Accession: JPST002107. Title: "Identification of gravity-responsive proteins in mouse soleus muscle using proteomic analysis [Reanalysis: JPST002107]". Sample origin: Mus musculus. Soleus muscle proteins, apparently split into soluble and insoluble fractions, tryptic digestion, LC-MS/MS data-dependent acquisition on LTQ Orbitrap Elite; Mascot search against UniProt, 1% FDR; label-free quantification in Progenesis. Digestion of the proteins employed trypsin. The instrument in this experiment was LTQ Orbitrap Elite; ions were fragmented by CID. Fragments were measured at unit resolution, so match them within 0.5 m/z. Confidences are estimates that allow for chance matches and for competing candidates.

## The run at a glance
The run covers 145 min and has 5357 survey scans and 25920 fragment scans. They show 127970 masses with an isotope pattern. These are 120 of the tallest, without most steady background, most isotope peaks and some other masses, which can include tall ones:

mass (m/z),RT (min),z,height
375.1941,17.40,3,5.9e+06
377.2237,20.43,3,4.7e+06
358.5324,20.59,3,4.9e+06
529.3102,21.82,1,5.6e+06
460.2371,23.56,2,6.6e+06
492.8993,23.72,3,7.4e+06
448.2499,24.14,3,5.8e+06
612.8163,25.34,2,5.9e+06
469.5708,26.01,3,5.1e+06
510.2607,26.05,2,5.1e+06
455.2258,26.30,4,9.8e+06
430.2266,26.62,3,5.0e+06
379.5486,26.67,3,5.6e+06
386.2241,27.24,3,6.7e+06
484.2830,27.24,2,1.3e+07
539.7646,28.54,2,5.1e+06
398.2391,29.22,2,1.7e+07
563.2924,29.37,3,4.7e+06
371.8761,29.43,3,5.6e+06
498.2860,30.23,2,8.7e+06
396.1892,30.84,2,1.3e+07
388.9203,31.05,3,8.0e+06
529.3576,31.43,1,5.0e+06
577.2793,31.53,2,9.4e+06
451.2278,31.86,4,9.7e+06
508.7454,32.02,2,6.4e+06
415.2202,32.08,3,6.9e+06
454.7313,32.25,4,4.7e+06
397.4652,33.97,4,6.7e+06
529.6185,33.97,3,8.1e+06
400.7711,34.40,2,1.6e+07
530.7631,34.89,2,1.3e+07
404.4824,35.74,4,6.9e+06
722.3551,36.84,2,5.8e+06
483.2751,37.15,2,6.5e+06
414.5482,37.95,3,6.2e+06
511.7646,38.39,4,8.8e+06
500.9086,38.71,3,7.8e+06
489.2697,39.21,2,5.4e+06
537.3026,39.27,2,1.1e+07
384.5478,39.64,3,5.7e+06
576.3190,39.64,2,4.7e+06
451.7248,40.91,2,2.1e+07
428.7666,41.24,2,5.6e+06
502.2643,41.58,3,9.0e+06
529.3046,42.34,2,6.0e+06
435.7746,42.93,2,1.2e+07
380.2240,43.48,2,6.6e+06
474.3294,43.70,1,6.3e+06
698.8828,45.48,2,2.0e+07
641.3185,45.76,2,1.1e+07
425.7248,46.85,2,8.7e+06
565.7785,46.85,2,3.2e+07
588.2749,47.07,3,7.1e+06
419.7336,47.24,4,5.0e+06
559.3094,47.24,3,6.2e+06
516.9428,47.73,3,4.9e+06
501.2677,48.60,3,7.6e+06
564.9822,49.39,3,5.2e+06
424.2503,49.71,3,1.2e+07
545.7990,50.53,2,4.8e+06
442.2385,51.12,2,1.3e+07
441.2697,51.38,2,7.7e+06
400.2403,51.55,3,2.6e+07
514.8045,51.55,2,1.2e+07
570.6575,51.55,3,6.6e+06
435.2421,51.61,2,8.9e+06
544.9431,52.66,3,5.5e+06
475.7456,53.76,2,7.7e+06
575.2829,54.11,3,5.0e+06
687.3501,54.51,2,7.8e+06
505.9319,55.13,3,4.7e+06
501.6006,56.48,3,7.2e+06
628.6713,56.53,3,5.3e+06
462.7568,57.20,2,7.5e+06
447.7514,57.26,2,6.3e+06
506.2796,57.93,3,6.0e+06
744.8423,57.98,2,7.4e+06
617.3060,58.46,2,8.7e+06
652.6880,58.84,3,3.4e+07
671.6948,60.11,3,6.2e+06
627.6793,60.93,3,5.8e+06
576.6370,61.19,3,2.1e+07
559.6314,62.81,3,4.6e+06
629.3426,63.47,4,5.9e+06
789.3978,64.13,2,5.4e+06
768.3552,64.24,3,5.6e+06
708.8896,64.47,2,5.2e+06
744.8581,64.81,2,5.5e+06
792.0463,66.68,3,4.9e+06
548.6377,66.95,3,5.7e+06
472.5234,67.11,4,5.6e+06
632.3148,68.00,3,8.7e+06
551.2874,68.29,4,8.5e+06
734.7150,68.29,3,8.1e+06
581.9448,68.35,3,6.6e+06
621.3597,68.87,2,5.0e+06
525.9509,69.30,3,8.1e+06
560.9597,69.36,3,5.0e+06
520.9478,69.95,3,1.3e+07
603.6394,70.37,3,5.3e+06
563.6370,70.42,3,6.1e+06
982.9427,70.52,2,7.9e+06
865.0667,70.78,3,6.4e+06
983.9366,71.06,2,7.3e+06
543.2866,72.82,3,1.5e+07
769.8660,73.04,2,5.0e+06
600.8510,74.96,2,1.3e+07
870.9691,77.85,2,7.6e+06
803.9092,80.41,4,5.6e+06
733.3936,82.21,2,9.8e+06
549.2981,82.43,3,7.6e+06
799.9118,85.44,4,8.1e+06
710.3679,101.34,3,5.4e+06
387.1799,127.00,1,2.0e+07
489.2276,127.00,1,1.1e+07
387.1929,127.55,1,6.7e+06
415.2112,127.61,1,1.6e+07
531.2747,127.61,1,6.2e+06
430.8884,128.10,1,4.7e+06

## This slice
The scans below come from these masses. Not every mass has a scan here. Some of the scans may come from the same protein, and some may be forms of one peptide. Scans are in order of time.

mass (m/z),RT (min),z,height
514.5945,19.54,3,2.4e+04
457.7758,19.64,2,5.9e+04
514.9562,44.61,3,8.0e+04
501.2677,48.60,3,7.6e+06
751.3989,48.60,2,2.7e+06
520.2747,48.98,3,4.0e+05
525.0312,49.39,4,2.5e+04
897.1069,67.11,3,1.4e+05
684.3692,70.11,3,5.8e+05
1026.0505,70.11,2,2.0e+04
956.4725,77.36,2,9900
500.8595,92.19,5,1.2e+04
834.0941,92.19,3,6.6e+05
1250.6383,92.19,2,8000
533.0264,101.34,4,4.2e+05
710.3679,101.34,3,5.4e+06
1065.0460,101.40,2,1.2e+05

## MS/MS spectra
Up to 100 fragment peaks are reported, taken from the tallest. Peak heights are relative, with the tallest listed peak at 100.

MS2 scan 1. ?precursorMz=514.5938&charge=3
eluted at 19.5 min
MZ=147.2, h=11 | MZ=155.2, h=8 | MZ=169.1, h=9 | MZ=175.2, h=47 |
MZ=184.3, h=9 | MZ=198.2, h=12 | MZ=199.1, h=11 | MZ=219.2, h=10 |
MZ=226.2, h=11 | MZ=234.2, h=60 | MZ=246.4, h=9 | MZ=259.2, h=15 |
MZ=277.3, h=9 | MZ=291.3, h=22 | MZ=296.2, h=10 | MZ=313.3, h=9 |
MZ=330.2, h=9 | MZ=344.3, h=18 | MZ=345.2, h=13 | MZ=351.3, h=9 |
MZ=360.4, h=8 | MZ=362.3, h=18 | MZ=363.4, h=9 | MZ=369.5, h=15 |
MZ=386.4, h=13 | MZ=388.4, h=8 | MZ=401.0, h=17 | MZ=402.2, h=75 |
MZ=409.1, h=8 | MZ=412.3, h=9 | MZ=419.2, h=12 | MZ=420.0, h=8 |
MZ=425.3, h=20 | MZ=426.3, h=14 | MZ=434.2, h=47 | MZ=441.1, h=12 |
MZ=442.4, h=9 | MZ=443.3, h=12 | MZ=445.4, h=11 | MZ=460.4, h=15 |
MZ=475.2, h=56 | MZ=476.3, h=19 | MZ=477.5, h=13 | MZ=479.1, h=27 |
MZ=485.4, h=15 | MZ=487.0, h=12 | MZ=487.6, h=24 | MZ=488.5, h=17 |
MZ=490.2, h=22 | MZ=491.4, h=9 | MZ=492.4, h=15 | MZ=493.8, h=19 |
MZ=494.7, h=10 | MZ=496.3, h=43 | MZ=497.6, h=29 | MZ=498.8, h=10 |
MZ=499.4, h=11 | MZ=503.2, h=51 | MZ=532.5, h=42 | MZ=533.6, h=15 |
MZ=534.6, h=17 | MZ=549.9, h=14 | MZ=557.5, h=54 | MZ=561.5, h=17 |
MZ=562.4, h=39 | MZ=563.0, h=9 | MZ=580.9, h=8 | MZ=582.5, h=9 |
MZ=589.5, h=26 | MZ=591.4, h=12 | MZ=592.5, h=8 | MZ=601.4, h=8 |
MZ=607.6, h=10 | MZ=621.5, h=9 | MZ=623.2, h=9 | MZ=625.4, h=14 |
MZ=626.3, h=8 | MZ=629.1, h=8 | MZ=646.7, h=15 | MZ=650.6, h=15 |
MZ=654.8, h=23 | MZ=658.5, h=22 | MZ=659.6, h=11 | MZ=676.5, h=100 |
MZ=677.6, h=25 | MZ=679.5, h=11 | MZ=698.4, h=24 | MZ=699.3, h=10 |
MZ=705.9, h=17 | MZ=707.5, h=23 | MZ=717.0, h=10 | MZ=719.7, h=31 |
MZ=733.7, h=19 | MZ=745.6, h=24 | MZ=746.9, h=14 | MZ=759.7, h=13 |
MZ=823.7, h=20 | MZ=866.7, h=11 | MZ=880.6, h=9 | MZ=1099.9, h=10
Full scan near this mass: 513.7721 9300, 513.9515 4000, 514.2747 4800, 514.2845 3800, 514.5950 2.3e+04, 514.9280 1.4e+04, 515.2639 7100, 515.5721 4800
What each peak is: 676.5 y6, 234.2 y2, 475.2 y4, 719.7 b5, 589.5 y5, 677.6 y6 isotope, 698.4 b11++ or y11-H2O++, 707.5 y11++, 476.3 y4 isotope, 362.3 y3, 534.6 b8++, 443.3 b3, 147.2 y1, 412.3 y7++, 360.4 b5++
Call: KK[+57.0215]EFEM[+15.9949]SNLQSK
Confidence: very weak, 35%
Also possible: [+57.0215]-KKEFEM[+15.9949]SNLQSK (very weak, 25%); K[+57.0215]KEFEM[+15.9949]SNLQSK (very weak, 10%); another sequence or form (very weak, 30%)
Positional isomers that this scan does not fully resolve.
From: Myosin-2 (Myh2, G3UW82) (or a close relative), if the peptide is right

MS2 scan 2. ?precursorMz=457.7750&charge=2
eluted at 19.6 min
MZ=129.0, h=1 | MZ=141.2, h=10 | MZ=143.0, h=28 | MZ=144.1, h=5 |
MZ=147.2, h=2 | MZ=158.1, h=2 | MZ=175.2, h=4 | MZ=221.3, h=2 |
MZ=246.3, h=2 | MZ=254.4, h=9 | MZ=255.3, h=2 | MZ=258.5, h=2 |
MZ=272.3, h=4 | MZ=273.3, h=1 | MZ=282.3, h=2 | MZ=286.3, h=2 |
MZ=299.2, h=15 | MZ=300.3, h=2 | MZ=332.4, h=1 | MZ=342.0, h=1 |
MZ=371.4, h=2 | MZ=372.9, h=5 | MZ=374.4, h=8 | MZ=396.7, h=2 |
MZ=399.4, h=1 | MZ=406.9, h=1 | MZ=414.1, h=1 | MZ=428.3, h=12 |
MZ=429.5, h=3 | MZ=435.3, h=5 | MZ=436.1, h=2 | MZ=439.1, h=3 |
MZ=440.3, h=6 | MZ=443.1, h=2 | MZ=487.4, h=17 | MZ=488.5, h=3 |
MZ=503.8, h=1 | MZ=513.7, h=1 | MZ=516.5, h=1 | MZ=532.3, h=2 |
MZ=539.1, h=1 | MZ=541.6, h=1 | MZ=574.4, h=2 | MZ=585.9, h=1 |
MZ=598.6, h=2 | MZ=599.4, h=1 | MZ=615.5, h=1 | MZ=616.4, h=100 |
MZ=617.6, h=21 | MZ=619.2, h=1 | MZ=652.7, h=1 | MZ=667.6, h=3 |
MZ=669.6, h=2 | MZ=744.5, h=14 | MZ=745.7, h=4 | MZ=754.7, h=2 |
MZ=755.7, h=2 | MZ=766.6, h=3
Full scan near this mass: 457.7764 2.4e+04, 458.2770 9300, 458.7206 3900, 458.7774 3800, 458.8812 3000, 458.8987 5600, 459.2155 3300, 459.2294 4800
What each peak is: 616.4 y5, 617.6 y5 isotope, 487.4 y4, 299.2 b2, 744.5 y6, 428.3 b3, 374.4 y3, 372.9 y6++, 745.7 y6 isotope, 175.2 y1, 488.5 y4 isotope, 429.5 b3 isotope, 246.3 y2
Call: [+57.0215]-IKELQAR
Confidence: weak, 45%
Also possible: [+57.0215]-LKELQAR (weak, 45%); another sequence or form (very weak, 10%)
These differ only by I and L, which have the same mass.
From: Myosin-2 (Myh2, G3UW82) (or a close relative)

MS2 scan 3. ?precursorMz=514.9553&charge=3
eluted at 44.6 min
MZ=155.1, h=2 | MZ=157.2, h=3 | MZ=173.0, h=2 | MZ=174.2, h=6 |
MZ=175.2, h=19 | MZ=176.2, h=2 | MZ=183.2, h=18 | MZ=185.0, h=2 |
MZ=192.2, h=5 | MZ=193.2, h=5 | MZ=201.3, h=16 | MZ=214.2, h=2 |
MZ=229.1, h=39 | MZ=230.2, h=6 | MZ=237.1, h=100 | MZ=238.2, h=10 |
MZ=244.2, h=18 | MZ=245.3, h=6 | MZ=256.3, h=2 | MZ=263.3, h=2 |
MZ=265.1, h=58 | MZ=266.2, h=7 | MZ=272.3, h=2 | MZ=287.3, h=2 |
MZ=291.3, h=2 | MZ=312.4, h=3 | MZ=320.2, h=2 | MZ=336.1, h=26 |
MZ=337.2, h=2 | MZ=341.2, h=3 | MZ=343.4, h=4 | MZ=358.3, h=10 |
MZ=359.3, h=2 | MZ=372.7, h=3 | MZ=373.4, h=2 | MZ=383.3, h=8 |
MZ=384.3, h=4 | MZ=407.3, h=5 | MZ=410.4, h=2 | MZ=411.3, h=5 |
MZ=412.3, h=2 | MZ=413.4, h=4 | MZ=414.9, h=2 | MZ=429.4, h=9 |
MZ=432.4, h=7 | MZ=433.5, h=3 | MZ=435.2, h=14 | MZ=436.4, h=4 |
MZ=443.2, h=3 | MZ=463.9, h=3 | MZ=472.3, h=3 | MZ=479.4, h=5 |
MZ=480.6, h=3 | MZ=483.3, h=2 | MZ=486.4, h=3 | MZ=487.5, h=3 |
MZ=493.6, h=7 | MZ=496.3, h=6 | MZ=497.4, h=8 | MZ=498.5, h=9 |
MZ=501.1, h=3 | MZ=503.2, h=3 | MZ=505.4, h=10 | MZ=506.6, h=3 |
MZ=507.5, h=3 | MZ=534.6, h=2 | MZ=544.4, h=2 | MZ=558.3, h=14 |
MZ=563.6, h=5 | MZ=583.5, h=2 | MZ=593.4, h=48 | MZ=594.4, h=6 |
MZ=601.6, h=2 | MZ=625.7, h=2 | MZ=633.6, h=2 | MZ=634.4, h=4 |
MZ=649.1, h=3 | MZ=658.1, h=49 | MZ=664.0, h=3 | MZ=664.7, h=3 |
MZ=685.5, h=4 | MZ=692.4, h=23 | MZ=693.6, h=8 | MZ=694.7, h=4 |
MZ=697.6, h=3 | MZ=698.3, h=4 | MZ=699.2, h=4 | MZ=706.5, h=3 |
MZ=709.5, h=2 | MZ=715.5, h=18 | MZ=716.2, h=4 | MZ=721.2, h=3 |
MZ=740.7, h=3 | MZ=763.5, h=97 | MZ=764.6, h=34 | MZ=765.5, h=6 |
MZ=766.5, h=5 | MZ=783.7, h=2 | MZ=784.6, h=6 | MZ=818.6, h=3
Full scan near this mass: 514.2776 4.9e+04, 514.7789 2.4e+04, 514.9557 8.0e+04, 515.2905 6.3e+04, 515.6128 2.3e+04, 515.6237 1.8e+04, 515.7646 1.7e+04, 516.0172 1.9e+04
What each peak is: 658.1 y12++, 593.4 y11++, 229.1 b2, 715.5 y13++, 201.3 a2, 558.3 b5 or y10++, 358.3 b3, 429.4 b4 or y8++, 432.4 y4, 359.3 b3 isotope
Call: LDEAEQLALKGGK[+43.0058]K
Confidence: very weak, 30%
Also possible: LDEAEQIALKGGK[+43.0058]K (very weak, 30%); LDEAEQLALKGGKK[+43.0058] (very weak, 15%); LDEAEQLALK[+43.0058]GGKK (very weak, 10%)
From: Myosin-2 (Myh2, G3UW82) (or a close relative)

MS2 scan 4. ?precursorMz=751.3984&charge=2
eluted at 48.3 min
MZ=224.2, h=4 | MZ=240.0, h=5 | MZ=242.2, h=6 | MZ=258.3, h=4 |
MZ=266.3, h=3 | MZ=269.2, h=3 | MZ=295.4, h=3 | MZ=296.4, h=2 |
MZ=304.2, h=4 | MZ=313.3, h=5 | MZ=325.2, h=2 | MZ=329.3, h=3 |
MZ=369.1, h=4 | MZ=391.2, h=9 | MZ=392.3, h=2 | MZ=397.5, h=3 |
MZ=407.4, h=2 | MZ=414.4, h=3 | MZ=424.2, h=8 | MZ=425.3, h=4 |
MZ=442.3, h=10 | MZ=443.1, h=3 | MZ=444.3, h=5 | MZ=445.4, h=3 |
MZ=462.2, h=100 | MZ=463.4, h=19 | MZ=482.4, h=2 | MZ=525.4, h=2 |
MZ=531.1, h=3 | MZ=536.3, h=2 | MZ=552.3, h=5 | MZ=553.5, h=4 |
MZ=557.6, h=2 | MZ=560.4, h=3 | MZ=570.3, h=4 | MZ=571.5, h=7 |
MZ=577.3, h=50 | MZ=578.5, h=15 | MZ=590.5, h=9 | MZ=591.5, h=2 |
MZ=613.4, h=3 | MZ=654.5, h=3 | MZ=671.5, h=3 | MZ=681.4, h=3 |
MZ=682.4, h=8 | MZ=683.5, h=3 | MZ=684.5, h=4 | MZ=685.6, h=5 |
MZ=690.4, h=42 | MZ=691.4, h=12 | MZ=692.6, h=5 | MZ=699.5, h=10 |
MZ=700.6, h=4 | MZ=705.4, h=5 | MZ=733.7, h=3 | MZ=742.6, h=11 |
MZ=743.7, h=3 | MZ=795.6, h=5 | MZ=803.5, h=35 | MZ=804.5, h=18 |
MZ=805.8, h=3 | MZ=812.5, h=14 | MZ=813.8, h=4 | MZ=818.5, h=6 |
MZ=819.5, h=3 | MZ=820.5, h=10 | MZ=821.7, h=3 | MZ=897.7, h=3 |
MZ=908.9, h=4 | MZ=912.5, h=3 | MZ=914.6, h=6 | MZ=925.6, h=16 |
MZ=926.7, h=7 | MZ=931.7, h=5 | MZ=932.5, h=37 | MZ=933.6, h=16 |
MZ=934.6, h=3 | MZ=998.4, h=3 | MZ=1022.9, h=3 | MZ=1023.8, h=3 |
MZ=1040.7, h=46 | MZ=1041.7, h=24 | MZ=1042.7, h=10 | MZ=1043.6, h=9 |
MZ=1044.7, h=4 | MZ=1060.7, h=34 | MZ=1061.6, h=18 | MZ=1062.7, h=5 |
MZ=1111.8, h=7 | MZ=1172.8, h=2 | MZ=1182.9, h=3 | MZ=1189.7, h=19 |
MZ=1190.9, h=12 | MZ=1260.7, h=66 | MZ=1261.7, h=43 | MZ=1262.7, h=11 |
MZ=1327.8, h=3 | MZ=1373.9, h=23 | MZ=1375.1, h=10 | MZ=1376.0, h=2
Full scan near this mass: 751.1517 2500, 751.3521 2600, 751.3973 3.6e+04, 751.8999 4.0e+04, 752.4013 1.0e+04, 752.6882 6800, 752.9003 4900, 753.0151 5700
What each peak is: 462.2 y4, 1260.7 y11, 577.3 y5, 1040.7 b9, 1261.7 y11 isotope, 690.4 y6, 932.5 y8, 803.5 y7, 1060.7 y9, 1041.7 b9 isotope, 1373.9 y12, 1189.7 y10, 463.4 y4 isotope, 1061.6 y9 isotope, 804.5 y7 isotope, 925.6 b8, 933.6 y8 isotope, 578.5 y5 isotope, 812.5 b7, 1190.9 y10 isotope, 691.4 y6 isotope, 742.6 precursor-H2O++, 1375.1 y12 isotope, 442.3 b4, 699.5 b6, 391.2 y3, 424.2 b4-H2O, 682.4 b6-NH3, 1111.8 b10, 926.7 b8 isotope, 242.2 b2, 914.6 y8-H2O, 552.3 b5-H2O, 313.3 b3, 795.6 b7-NH3, 444.3 y4-H2O, 700.6 b6 isotope, 224.2 b2-H2O, 304.2 y2, 570.3 b5, 1327.8 b12, 414.4 a4, 683.5 b6-NH3 isotope, 443.1 b4 isotope, 681.4 b6-H2O, 295.4 b3-H2O, 560.4 y5-NH3, 392.3 y3 isotope
Call: KIAEQELLDASER
Confidence: very strong, 99%
From: Myosin-2 (Myh2, G3UW82) (or a close relative)

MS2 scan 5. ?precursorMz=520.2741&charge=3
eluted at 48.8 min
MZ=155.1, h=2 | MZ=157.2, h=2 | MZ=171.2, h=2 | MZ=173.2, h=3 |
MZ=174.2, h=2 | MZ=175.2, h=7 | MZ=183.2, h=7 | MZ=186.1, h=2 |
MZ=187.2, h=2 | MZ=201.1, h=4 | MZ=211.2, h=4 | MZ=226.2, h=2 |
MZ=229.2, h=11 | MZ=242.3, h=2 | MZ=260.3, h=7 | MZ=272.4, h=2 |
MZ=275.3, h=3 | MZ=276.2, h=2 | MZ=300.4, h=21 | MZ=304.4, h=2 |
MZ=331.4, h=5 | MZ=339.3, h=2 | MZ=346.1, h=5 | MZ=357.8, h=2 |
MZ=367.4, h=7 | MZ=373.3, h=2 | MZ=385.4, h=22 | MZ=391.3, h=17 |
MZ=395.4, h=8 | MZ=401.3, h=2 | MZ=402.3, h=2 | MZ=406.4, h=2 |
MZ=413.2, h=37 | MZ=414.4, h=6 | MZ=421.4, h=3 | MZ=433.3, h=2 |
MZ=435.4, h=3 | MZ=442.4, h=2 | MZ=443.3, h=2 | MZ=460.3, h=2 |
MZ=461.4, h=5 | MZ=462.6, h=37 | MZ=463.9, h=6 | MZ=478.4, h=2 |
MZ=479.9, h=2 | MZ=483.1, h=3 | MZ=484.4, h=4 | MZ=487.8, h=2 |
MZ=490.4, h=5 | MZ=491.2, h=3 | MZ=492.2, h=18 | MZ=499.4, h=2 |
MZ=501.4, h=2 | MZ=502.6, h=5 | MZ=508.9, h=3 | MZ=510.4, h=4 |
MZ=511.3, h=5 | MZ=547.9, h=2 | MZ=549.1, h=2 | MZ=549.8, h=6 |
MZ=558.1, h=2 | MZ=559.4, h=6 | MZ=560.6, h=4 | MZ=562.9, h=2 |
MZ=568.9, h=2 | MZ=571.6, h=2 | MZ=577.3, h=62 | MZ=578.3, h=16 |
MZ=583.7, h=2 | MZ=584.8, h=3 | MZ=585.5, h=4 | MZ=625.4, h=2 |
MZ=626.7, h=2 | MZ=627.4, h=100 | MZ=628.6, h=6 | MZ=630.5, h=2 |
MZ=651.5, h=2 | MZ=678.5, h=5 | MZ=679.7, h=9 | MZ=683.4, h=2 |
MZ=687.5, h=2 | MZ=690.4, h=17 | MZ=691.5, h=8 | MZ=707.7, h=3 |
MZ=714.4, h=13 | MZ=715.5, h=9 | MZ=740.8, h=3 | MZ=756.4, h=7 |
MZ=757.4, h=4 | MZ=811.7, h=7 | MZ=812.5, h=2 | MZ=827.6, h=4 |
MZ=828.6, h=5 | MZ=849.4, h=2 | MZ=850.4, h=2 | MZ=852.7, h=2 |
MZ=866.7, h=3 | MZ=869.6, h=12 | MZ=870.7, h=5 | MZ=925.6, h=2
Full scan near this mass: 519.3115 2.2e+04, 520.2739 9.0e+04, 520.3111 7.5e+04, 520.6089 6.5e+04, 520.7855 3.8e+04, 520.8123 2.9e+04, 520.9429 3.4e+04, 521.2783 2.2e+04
What each peak is: 627.4 b5, 577.3 y5, 492.2 b8++, 391.3 y3, 690.4 y6, 578.3 y5 isotope, 869.6 b7, 691.5 y6 isotope, 756.4 b6, 175.2 y1, 870.7 b7 isotope, 757.4 b6 isotope, 373.3 y3-H2O, 157.2 y1-H2O, 499.4 b4
Call: K[+57.0215]IAEQELLDASER
Confidence: very weak, 35%
Also possible: [+57.0215]-KIAEQELLDASER (very weak, 30%); KIAE[+57.0215]QELLDASER (very weak, 5%); another sequence or form (very weak, 30%)
Positional isomers that this scan does not fully resolve.
From: Myosin-2 (Myh2, G3UW82) (or a close relative), if the peptide is right

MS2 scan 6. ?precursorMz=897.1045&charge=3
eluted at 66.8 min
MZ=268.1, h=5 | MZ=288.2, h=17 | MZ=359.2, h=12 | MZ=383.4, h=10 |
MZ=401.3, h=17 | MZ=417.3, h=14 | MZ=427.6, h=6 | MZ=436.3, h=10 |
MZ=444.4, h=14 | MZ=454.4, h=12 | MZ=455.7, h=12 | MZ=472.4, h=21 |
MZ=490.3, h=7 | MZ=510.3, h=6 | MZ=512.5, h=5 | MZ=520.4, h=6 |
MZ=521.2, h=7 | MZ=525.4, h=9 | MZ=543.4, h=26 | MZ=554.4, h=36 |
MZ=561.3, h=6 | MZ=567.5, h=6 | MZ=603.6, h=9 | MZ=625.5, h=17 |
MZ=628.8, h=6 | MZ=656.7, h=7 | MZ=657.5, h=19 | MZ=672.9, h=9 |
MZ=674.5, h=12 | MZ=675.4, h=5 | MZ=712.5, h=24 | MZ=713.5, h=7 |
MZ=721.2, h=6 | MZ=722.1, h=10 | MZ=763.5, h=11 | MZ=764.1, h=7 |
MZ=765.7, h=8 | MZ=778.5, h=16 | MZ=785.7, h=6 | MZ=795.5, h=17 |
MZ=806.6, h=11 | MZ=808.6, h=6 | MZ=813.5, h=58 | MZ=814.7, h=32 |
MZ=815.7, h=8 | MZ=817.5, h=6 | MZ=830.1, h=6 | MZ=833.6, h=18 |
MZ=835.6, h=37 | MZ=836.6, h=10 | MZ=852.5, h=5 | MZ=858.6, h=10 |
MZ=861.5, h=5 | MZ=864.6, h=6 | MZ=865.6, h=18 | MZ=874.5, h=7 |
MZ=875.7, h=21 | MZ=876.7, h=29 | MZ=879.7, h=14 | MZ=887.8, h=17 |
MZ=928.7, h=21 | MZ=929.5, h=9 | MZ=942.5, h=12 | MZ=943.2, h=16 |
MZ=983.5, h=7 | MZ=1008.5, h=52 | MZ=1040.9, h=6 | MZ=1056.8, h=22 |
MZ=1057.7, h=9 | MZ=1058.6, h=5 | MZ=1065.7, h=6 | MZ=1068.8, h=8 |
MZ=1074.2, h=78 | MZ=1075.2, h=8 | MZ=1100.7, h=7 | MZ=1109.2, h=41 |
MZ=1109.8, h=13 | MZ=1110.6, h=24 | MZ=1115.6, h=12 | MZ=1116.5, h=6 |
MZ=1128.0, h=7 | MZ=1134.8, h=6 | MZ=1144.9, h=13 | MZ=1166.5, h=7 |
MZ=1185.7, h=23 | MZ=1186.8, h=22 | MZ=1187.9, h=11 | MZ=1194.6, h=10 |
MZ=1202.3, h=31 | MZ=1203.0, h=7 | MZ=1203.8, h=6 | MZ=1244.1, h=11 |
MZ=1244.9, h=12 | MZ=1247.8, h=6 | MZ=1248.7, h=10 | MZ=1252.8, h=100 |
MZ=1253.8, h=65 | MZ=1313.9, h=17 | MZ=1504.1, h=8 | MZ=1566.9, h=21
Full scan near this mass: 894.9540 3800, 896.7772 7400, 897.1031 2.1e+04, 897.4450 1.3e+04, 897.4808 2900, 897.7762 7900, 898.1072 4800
What each peak is: 1252.8 y22++, 813.5 y7, 1008.5 y17++, 1109.2 y19++, 835.6 y22+++, 554.4 y4, 814.7 y7 isotope, 1202.3 y21++, 543.4 b6, 712.5 y6, 1185.7 y10, 1056.8 y9, 472.4 b5, 928.7 y8, 657.5 y11++, 1313.9 y11, 625.5 y5, 401.3 b4, 417.3 y3, 444.4 a5, 1144.9 y20++, 674.5 b7, 454.4 b5-H2O, 942.5 y16++, 1248.7 b23-H2O++, 858.6 b9-H2O, 383.4 b4-H2O, 525.4 b6-H2O, 1057.7 y9 isotope, 929.5 y8 isotope, 713.5 y6 isotope, 1247.8 b12, 675.4 b7 isotope
Call: AITDAAMMAEELKKEQDTSAHLER via the M+1 peak
Confidence: very weak, 35%
Also possible: AITDAAMMAEELKKEQ[+0.9840]DTSAHLER (very weak, 30%); another sequence or form (very weak, 35%)
The 1 Da shift has two readings: isotope or deamidation.
From: Myosin-2 (Myh2, G3UW82) (or a close relative), if the peptide is right

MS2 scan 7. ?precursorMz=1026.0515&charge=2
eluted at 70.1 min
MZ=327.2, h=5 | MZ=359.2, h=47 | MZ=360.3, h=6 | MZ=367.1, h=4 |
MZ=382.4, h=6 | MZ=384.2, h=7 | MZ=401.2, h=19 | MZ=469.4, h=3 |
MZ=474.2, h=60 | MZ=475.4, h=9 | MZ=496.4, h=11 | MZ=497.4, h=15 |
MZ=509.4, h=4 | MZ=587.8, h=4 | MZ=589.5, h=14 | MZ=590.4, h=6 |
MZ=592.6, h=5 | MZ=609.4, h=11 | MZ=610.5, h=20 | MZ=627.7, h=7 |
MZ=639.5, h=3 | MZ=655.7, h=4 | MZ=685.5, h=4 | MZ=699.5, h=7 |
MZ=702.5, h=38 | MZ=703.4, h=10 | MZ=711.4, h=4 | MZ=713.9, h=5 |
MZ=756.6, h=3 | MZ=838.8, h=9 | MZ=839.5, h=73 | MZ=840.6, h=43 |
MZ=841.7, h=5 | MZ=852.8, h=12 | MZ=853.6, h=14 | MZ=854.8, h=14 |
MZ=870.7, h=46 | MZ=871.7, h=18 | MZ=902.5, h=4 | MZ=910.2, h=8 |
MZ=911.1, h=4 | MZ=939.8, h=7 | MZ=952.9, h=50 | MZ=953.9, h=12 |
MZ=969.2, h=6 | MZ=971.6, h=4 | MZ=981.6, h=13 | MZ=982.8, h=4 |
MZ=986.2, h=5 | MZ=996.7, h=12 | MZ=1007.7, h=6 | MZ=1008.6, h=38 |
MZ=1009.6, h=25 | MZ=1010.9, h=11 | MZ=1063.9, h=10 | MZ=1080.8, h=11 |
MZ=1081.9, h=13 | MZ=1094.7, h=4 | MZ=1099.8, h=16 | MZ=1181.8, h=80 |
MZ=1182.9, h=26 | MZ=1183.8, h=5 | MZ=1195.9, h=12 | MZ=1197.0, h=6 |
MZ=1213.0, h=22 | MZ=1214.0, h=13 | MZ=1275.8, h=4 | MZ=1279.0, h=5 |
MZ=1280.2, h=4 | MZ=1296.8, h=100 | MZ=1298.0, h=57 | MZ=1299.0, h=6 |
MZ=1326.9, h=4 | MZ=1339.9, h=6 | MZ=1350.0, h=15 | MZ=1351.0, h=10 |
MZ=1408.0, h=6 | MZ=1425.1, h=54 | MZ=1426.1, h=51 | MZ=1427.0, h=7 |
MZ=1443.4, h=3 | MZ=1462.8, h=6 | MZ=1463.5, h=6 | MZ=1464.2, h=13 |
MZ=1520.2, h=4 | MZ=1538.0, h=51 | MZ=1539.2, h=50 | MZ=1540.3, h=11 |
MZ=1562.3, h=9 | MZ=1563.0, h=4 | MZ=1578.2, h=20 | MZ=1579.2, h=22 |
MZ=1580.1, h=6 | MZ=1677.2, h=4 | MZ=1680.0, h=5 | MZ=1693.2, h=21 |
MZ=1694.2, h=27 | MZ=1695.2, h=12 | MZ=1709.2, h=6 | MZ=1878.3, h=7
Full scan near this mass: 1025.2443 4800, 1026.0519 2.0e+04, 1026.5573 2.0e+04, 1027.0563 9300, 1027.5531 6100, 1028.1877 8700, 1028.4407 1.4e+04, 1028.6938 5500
What each peak is: 1296.8 y11, 1181.8 y10, 839.5 y7, 474.2 y4, 1425.1 y12, 1538.0 y13, 1426.1 y12 isotope, 952.9 y8, 359.2 y3, 870.7 b8, 840.6 y7 isotope, 702.5 y6, 1694.2 b15 isotope, 1182.9 y10 isotope, 1579.2 b14 isotope, 1213.0 b11, 1693.2 b15, 610.5 b6-NH3, 1578.2 b14, 401.2 b4, 871.7 b8 isotope, 1099.8 b10, 1350.0 b12, 497.4 b5-NH3, 853.6 b8-NH3, 589.5 y5, 1214.0 b11 isotope, 1081.9 b10-H2O, 953.9 y8 isotope, 852.8 b8-H2O, 609.4 b6-H2O, 496.4 b5-H2O, 1080.8 y9, 1351.0 b12 isotope, 703.4 y6 isotope, 475.4 y4 isotope, 627.7 b6, 384.2 b4-NH3, 1408.0 y12-NH3, 360.3 y3 isotope, 1462.8 b13, 969.2 y17++, 590.4 y5 isotope, 327.2 b3-NH3, 971.6 b9, 685.5 y6-NH3
Call: NTQGILKDTQLHLDDALR
Confidence: very strong, 99%
From: Myosin-2 (Myh2, G3UW82) (or a close relative)

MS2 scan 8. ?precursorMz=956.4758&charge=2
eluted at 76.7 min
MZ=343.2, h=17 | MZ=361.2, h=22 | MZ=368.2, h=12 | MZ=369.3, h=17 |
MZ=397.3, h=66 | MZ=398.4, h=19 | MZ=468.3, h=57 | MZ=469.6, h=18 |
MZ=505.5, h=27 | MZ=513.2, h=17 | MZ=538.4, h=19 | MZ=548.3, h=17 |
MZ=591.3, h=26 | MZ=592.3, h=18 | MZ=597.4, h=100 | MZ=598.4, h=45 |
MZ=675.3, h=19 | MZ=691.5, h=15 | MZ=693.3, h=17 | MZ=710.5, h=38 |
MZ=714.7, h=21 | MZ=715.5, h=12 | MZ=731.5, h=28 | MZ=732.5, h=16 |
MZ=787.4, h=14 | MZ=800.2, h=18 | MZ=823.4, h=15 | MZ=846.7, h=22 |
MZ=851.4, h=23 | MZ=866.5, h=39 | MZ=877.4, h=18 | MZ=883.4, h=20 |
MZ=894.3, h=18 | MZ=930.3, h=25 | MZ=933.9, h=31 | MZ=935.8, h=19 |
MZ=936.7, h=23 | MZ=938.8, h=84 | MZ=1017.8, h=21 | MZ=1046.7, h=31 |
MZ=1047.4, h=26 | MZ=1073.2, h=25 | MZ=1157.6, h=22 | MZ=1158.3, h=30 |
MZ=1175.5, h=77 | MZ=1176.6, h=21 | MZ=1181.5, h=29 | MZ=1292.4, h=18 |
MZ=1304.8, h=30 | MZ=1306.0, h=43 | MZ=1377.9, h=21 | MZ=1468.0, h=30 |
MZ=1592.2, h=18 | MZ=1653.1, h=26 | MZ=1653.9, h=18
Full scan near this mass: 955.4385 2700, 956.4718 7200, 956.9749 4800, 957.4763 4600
What each peak is: 1175.5 y10, 866.5 b7, 1046.7 y9, 1468.0 y12, 1304.8 y11, 1181.5 b10, 731.5 y6, 1653.1 y14 or b14, 591.3 b5-NH3, 361.2 y3, 846.7 y7, 1176.6 y10 isotope, 732.5 y6 isotope
Call: MKNAYEESLDQLETLK
Confidence: very strong, 99%
From: Myosin-2 (Myh2, G3UW82)

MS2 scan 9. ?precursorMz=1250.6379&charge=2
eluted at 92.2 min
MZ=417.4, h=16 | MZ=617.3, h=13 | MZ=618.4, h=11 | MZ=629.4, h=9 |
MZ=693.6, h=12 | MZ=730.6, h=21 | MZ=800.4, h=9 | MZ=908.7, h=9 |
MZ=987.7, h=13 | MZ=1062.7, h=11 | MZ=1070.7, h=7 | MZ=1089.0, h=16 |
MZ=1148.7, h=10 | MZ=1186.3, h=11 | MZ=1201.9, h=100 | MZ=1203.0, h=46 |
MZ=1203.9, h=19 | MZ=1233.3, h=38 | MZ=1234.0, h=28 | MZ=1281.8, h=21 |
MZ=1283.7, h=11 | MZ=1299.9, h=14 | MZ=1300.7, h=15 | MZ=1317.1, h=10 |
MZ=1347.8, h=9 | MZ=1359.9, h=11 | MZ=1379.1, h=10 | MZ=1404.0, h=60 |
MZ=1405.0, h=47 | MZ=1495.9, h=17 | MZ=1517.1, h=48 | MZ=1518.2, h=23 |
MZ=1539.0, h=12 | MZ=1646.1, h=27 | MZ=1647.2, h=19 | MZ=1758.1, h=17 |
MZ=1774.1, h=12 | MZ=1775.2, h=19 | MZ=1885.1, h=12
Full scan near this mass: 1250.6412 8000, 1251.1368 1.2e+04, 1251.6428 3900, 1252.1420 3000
What each peak is: 1201.9 y11, 1404.0 y13, 1517.1 y14, 1405.0 y13 isotope, 1203.0 y11 isotope, 1646.1 y15, 1518.2 y14 isotope, 730.6 y7, 1281.8 b11-H2O, 1647.2 y15 isotope, 1495.9 b13-H2O, 1089.0 y10, 417.4 y4, 1299.9 b11, 987.7 y9, 617.3 y6, 1774.1 y16, 1885.1 y17-NH3, 693.6 y13-H2O++, 1186.3 y21++, 1317.1 y12, 1070.7 y10-H2O
Call: ENKNLQQEISDLTEQIAEGGKR
Confidence: very strong, 99%
From: Myosin-2 (Myh2, G3UW82) (or a close relative)

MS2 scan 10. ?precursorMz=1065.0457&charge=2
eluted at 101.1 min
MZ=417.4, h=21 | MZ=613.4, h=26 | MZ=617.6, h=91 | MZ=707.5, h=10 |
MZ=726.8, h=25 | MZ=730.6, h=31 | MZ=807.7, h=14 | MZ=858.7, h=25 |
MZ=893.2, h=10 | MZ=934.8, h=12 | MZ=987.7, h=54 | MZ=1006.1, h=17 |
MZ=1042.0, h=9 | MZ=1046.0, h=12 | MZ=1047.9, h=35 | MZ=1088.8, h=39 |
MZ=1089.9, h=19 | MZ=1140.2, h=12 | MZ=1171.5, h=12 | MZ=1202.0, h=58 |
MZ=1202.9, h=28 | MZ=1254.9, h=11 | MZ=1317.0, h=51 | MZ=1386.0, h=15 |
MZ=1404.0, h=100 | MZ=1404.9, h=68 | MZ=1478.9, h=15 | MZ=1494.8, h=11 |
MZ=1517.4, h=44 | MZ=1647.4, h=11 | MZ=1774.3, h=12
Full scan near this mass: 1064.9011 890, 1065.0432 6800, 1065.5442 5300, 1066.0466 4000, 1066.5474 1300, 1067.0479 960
Relative to scan 9, this peptide measures about 371.18 Da lighter. The peaks in common include that scan's y6, y7, y9, y10, y11, y12, y13 and y16.
What each peak is: 1404.0 y13, 617.6 y6, 1404.9 y13 isotope, 1202.0 y11, 987.7 y9, 1317.0 y12, 1088.8 y10, 730.6 y7, 1202.9 y11 isotope, 613.4 b5, 858.7 y8, 726.8 b6, 417.4 y4, 1089.9 y10 isotope, 1386.0 y13-H2O, 1774.3 y16, 1494.8 b13-H2O, 1254.9 b11-NH3
Call: NLQQEISDLTEQIAEGGKR
Confidence: very strong, 99%
From: Myosin-2 (Myh2, G3UW82) (or a close relative)

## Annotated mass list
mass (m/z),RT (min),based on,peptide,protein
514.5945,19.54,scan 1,KK[+57.0215]EFEM[+15.9949]SNLQSK (only a guess),"Myh2 (or a close relative), if the peptide is right"
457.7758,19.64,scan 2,[+57.0215]-IKELQAR (I or L uncertain),Myh2 (or a close relative)
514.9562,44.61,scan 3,LDEAEQLALKGGK[+43.0058]K (site uncertain),Myh2 (or a close relative)
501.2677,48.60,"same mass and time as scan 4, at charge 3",KIAEQELLDASER,Myh2 (or a close relative)
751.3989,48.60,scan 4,KIAEQELLDASER,Myh2 (or a close relative)
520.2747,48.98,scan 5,K[+57.0215]IAEQELLDASER (only a guess),"Myh2 (or a close relative), if the peptide is right"
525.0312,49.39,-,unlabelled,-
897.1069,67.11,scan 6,AITDAAMMAEELKKEQDTSAHLER via the M+1 peak (only a guess),"Myh2 (or a close relative), if the peptide is right"
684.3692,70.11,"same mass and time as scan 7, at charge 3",NTQGILKDTQLHLDDALR,Myh2 (or a close relative)
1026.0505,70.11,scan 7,NTQGILKDTQLHLDDALR,Myh2 (or a close relative)
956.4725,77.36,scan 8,MKNAYEESLDQLETLK,Myh2
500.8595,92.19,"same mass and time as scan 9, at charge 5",ENKNLQQEISDLTEQIAEGGKR,Myh2 (or a close relative)
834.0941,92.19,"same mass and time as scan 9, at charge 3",ENKNLQQEISDLTEQIAEGGKR,Myh2 (or a close relative)
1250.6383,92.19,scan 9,ENKNLQQEISDLTEQIAEGGKR,Myh2 (or a close relative)
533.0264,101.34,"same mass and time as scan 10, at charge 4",NLQQEISDLTEQIAEGGKR,Myh2 (or a close relative)
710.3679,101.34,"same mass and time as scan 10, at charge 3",NLQQEISDLTEQIAEGGKR,Myh2 (or a close relative)
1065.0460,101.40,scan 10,NLQQEISDLTEQIAEGGKR,Myh2 (or a close relative)

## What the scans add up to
- Scans 2, 3, 4, 7, 8, 9 and 10: 7 peptides of Myosin-2 (Myh2, G3UW82). These scans cover residues 1115-1121, 1491-1506, 1508-1529, 1652-1669, 1707-1719 and 1804-1817 of its 1942 residues. 6 of the peptides could also come from a close relative. Scans 1, 5 and 6 may belong here too.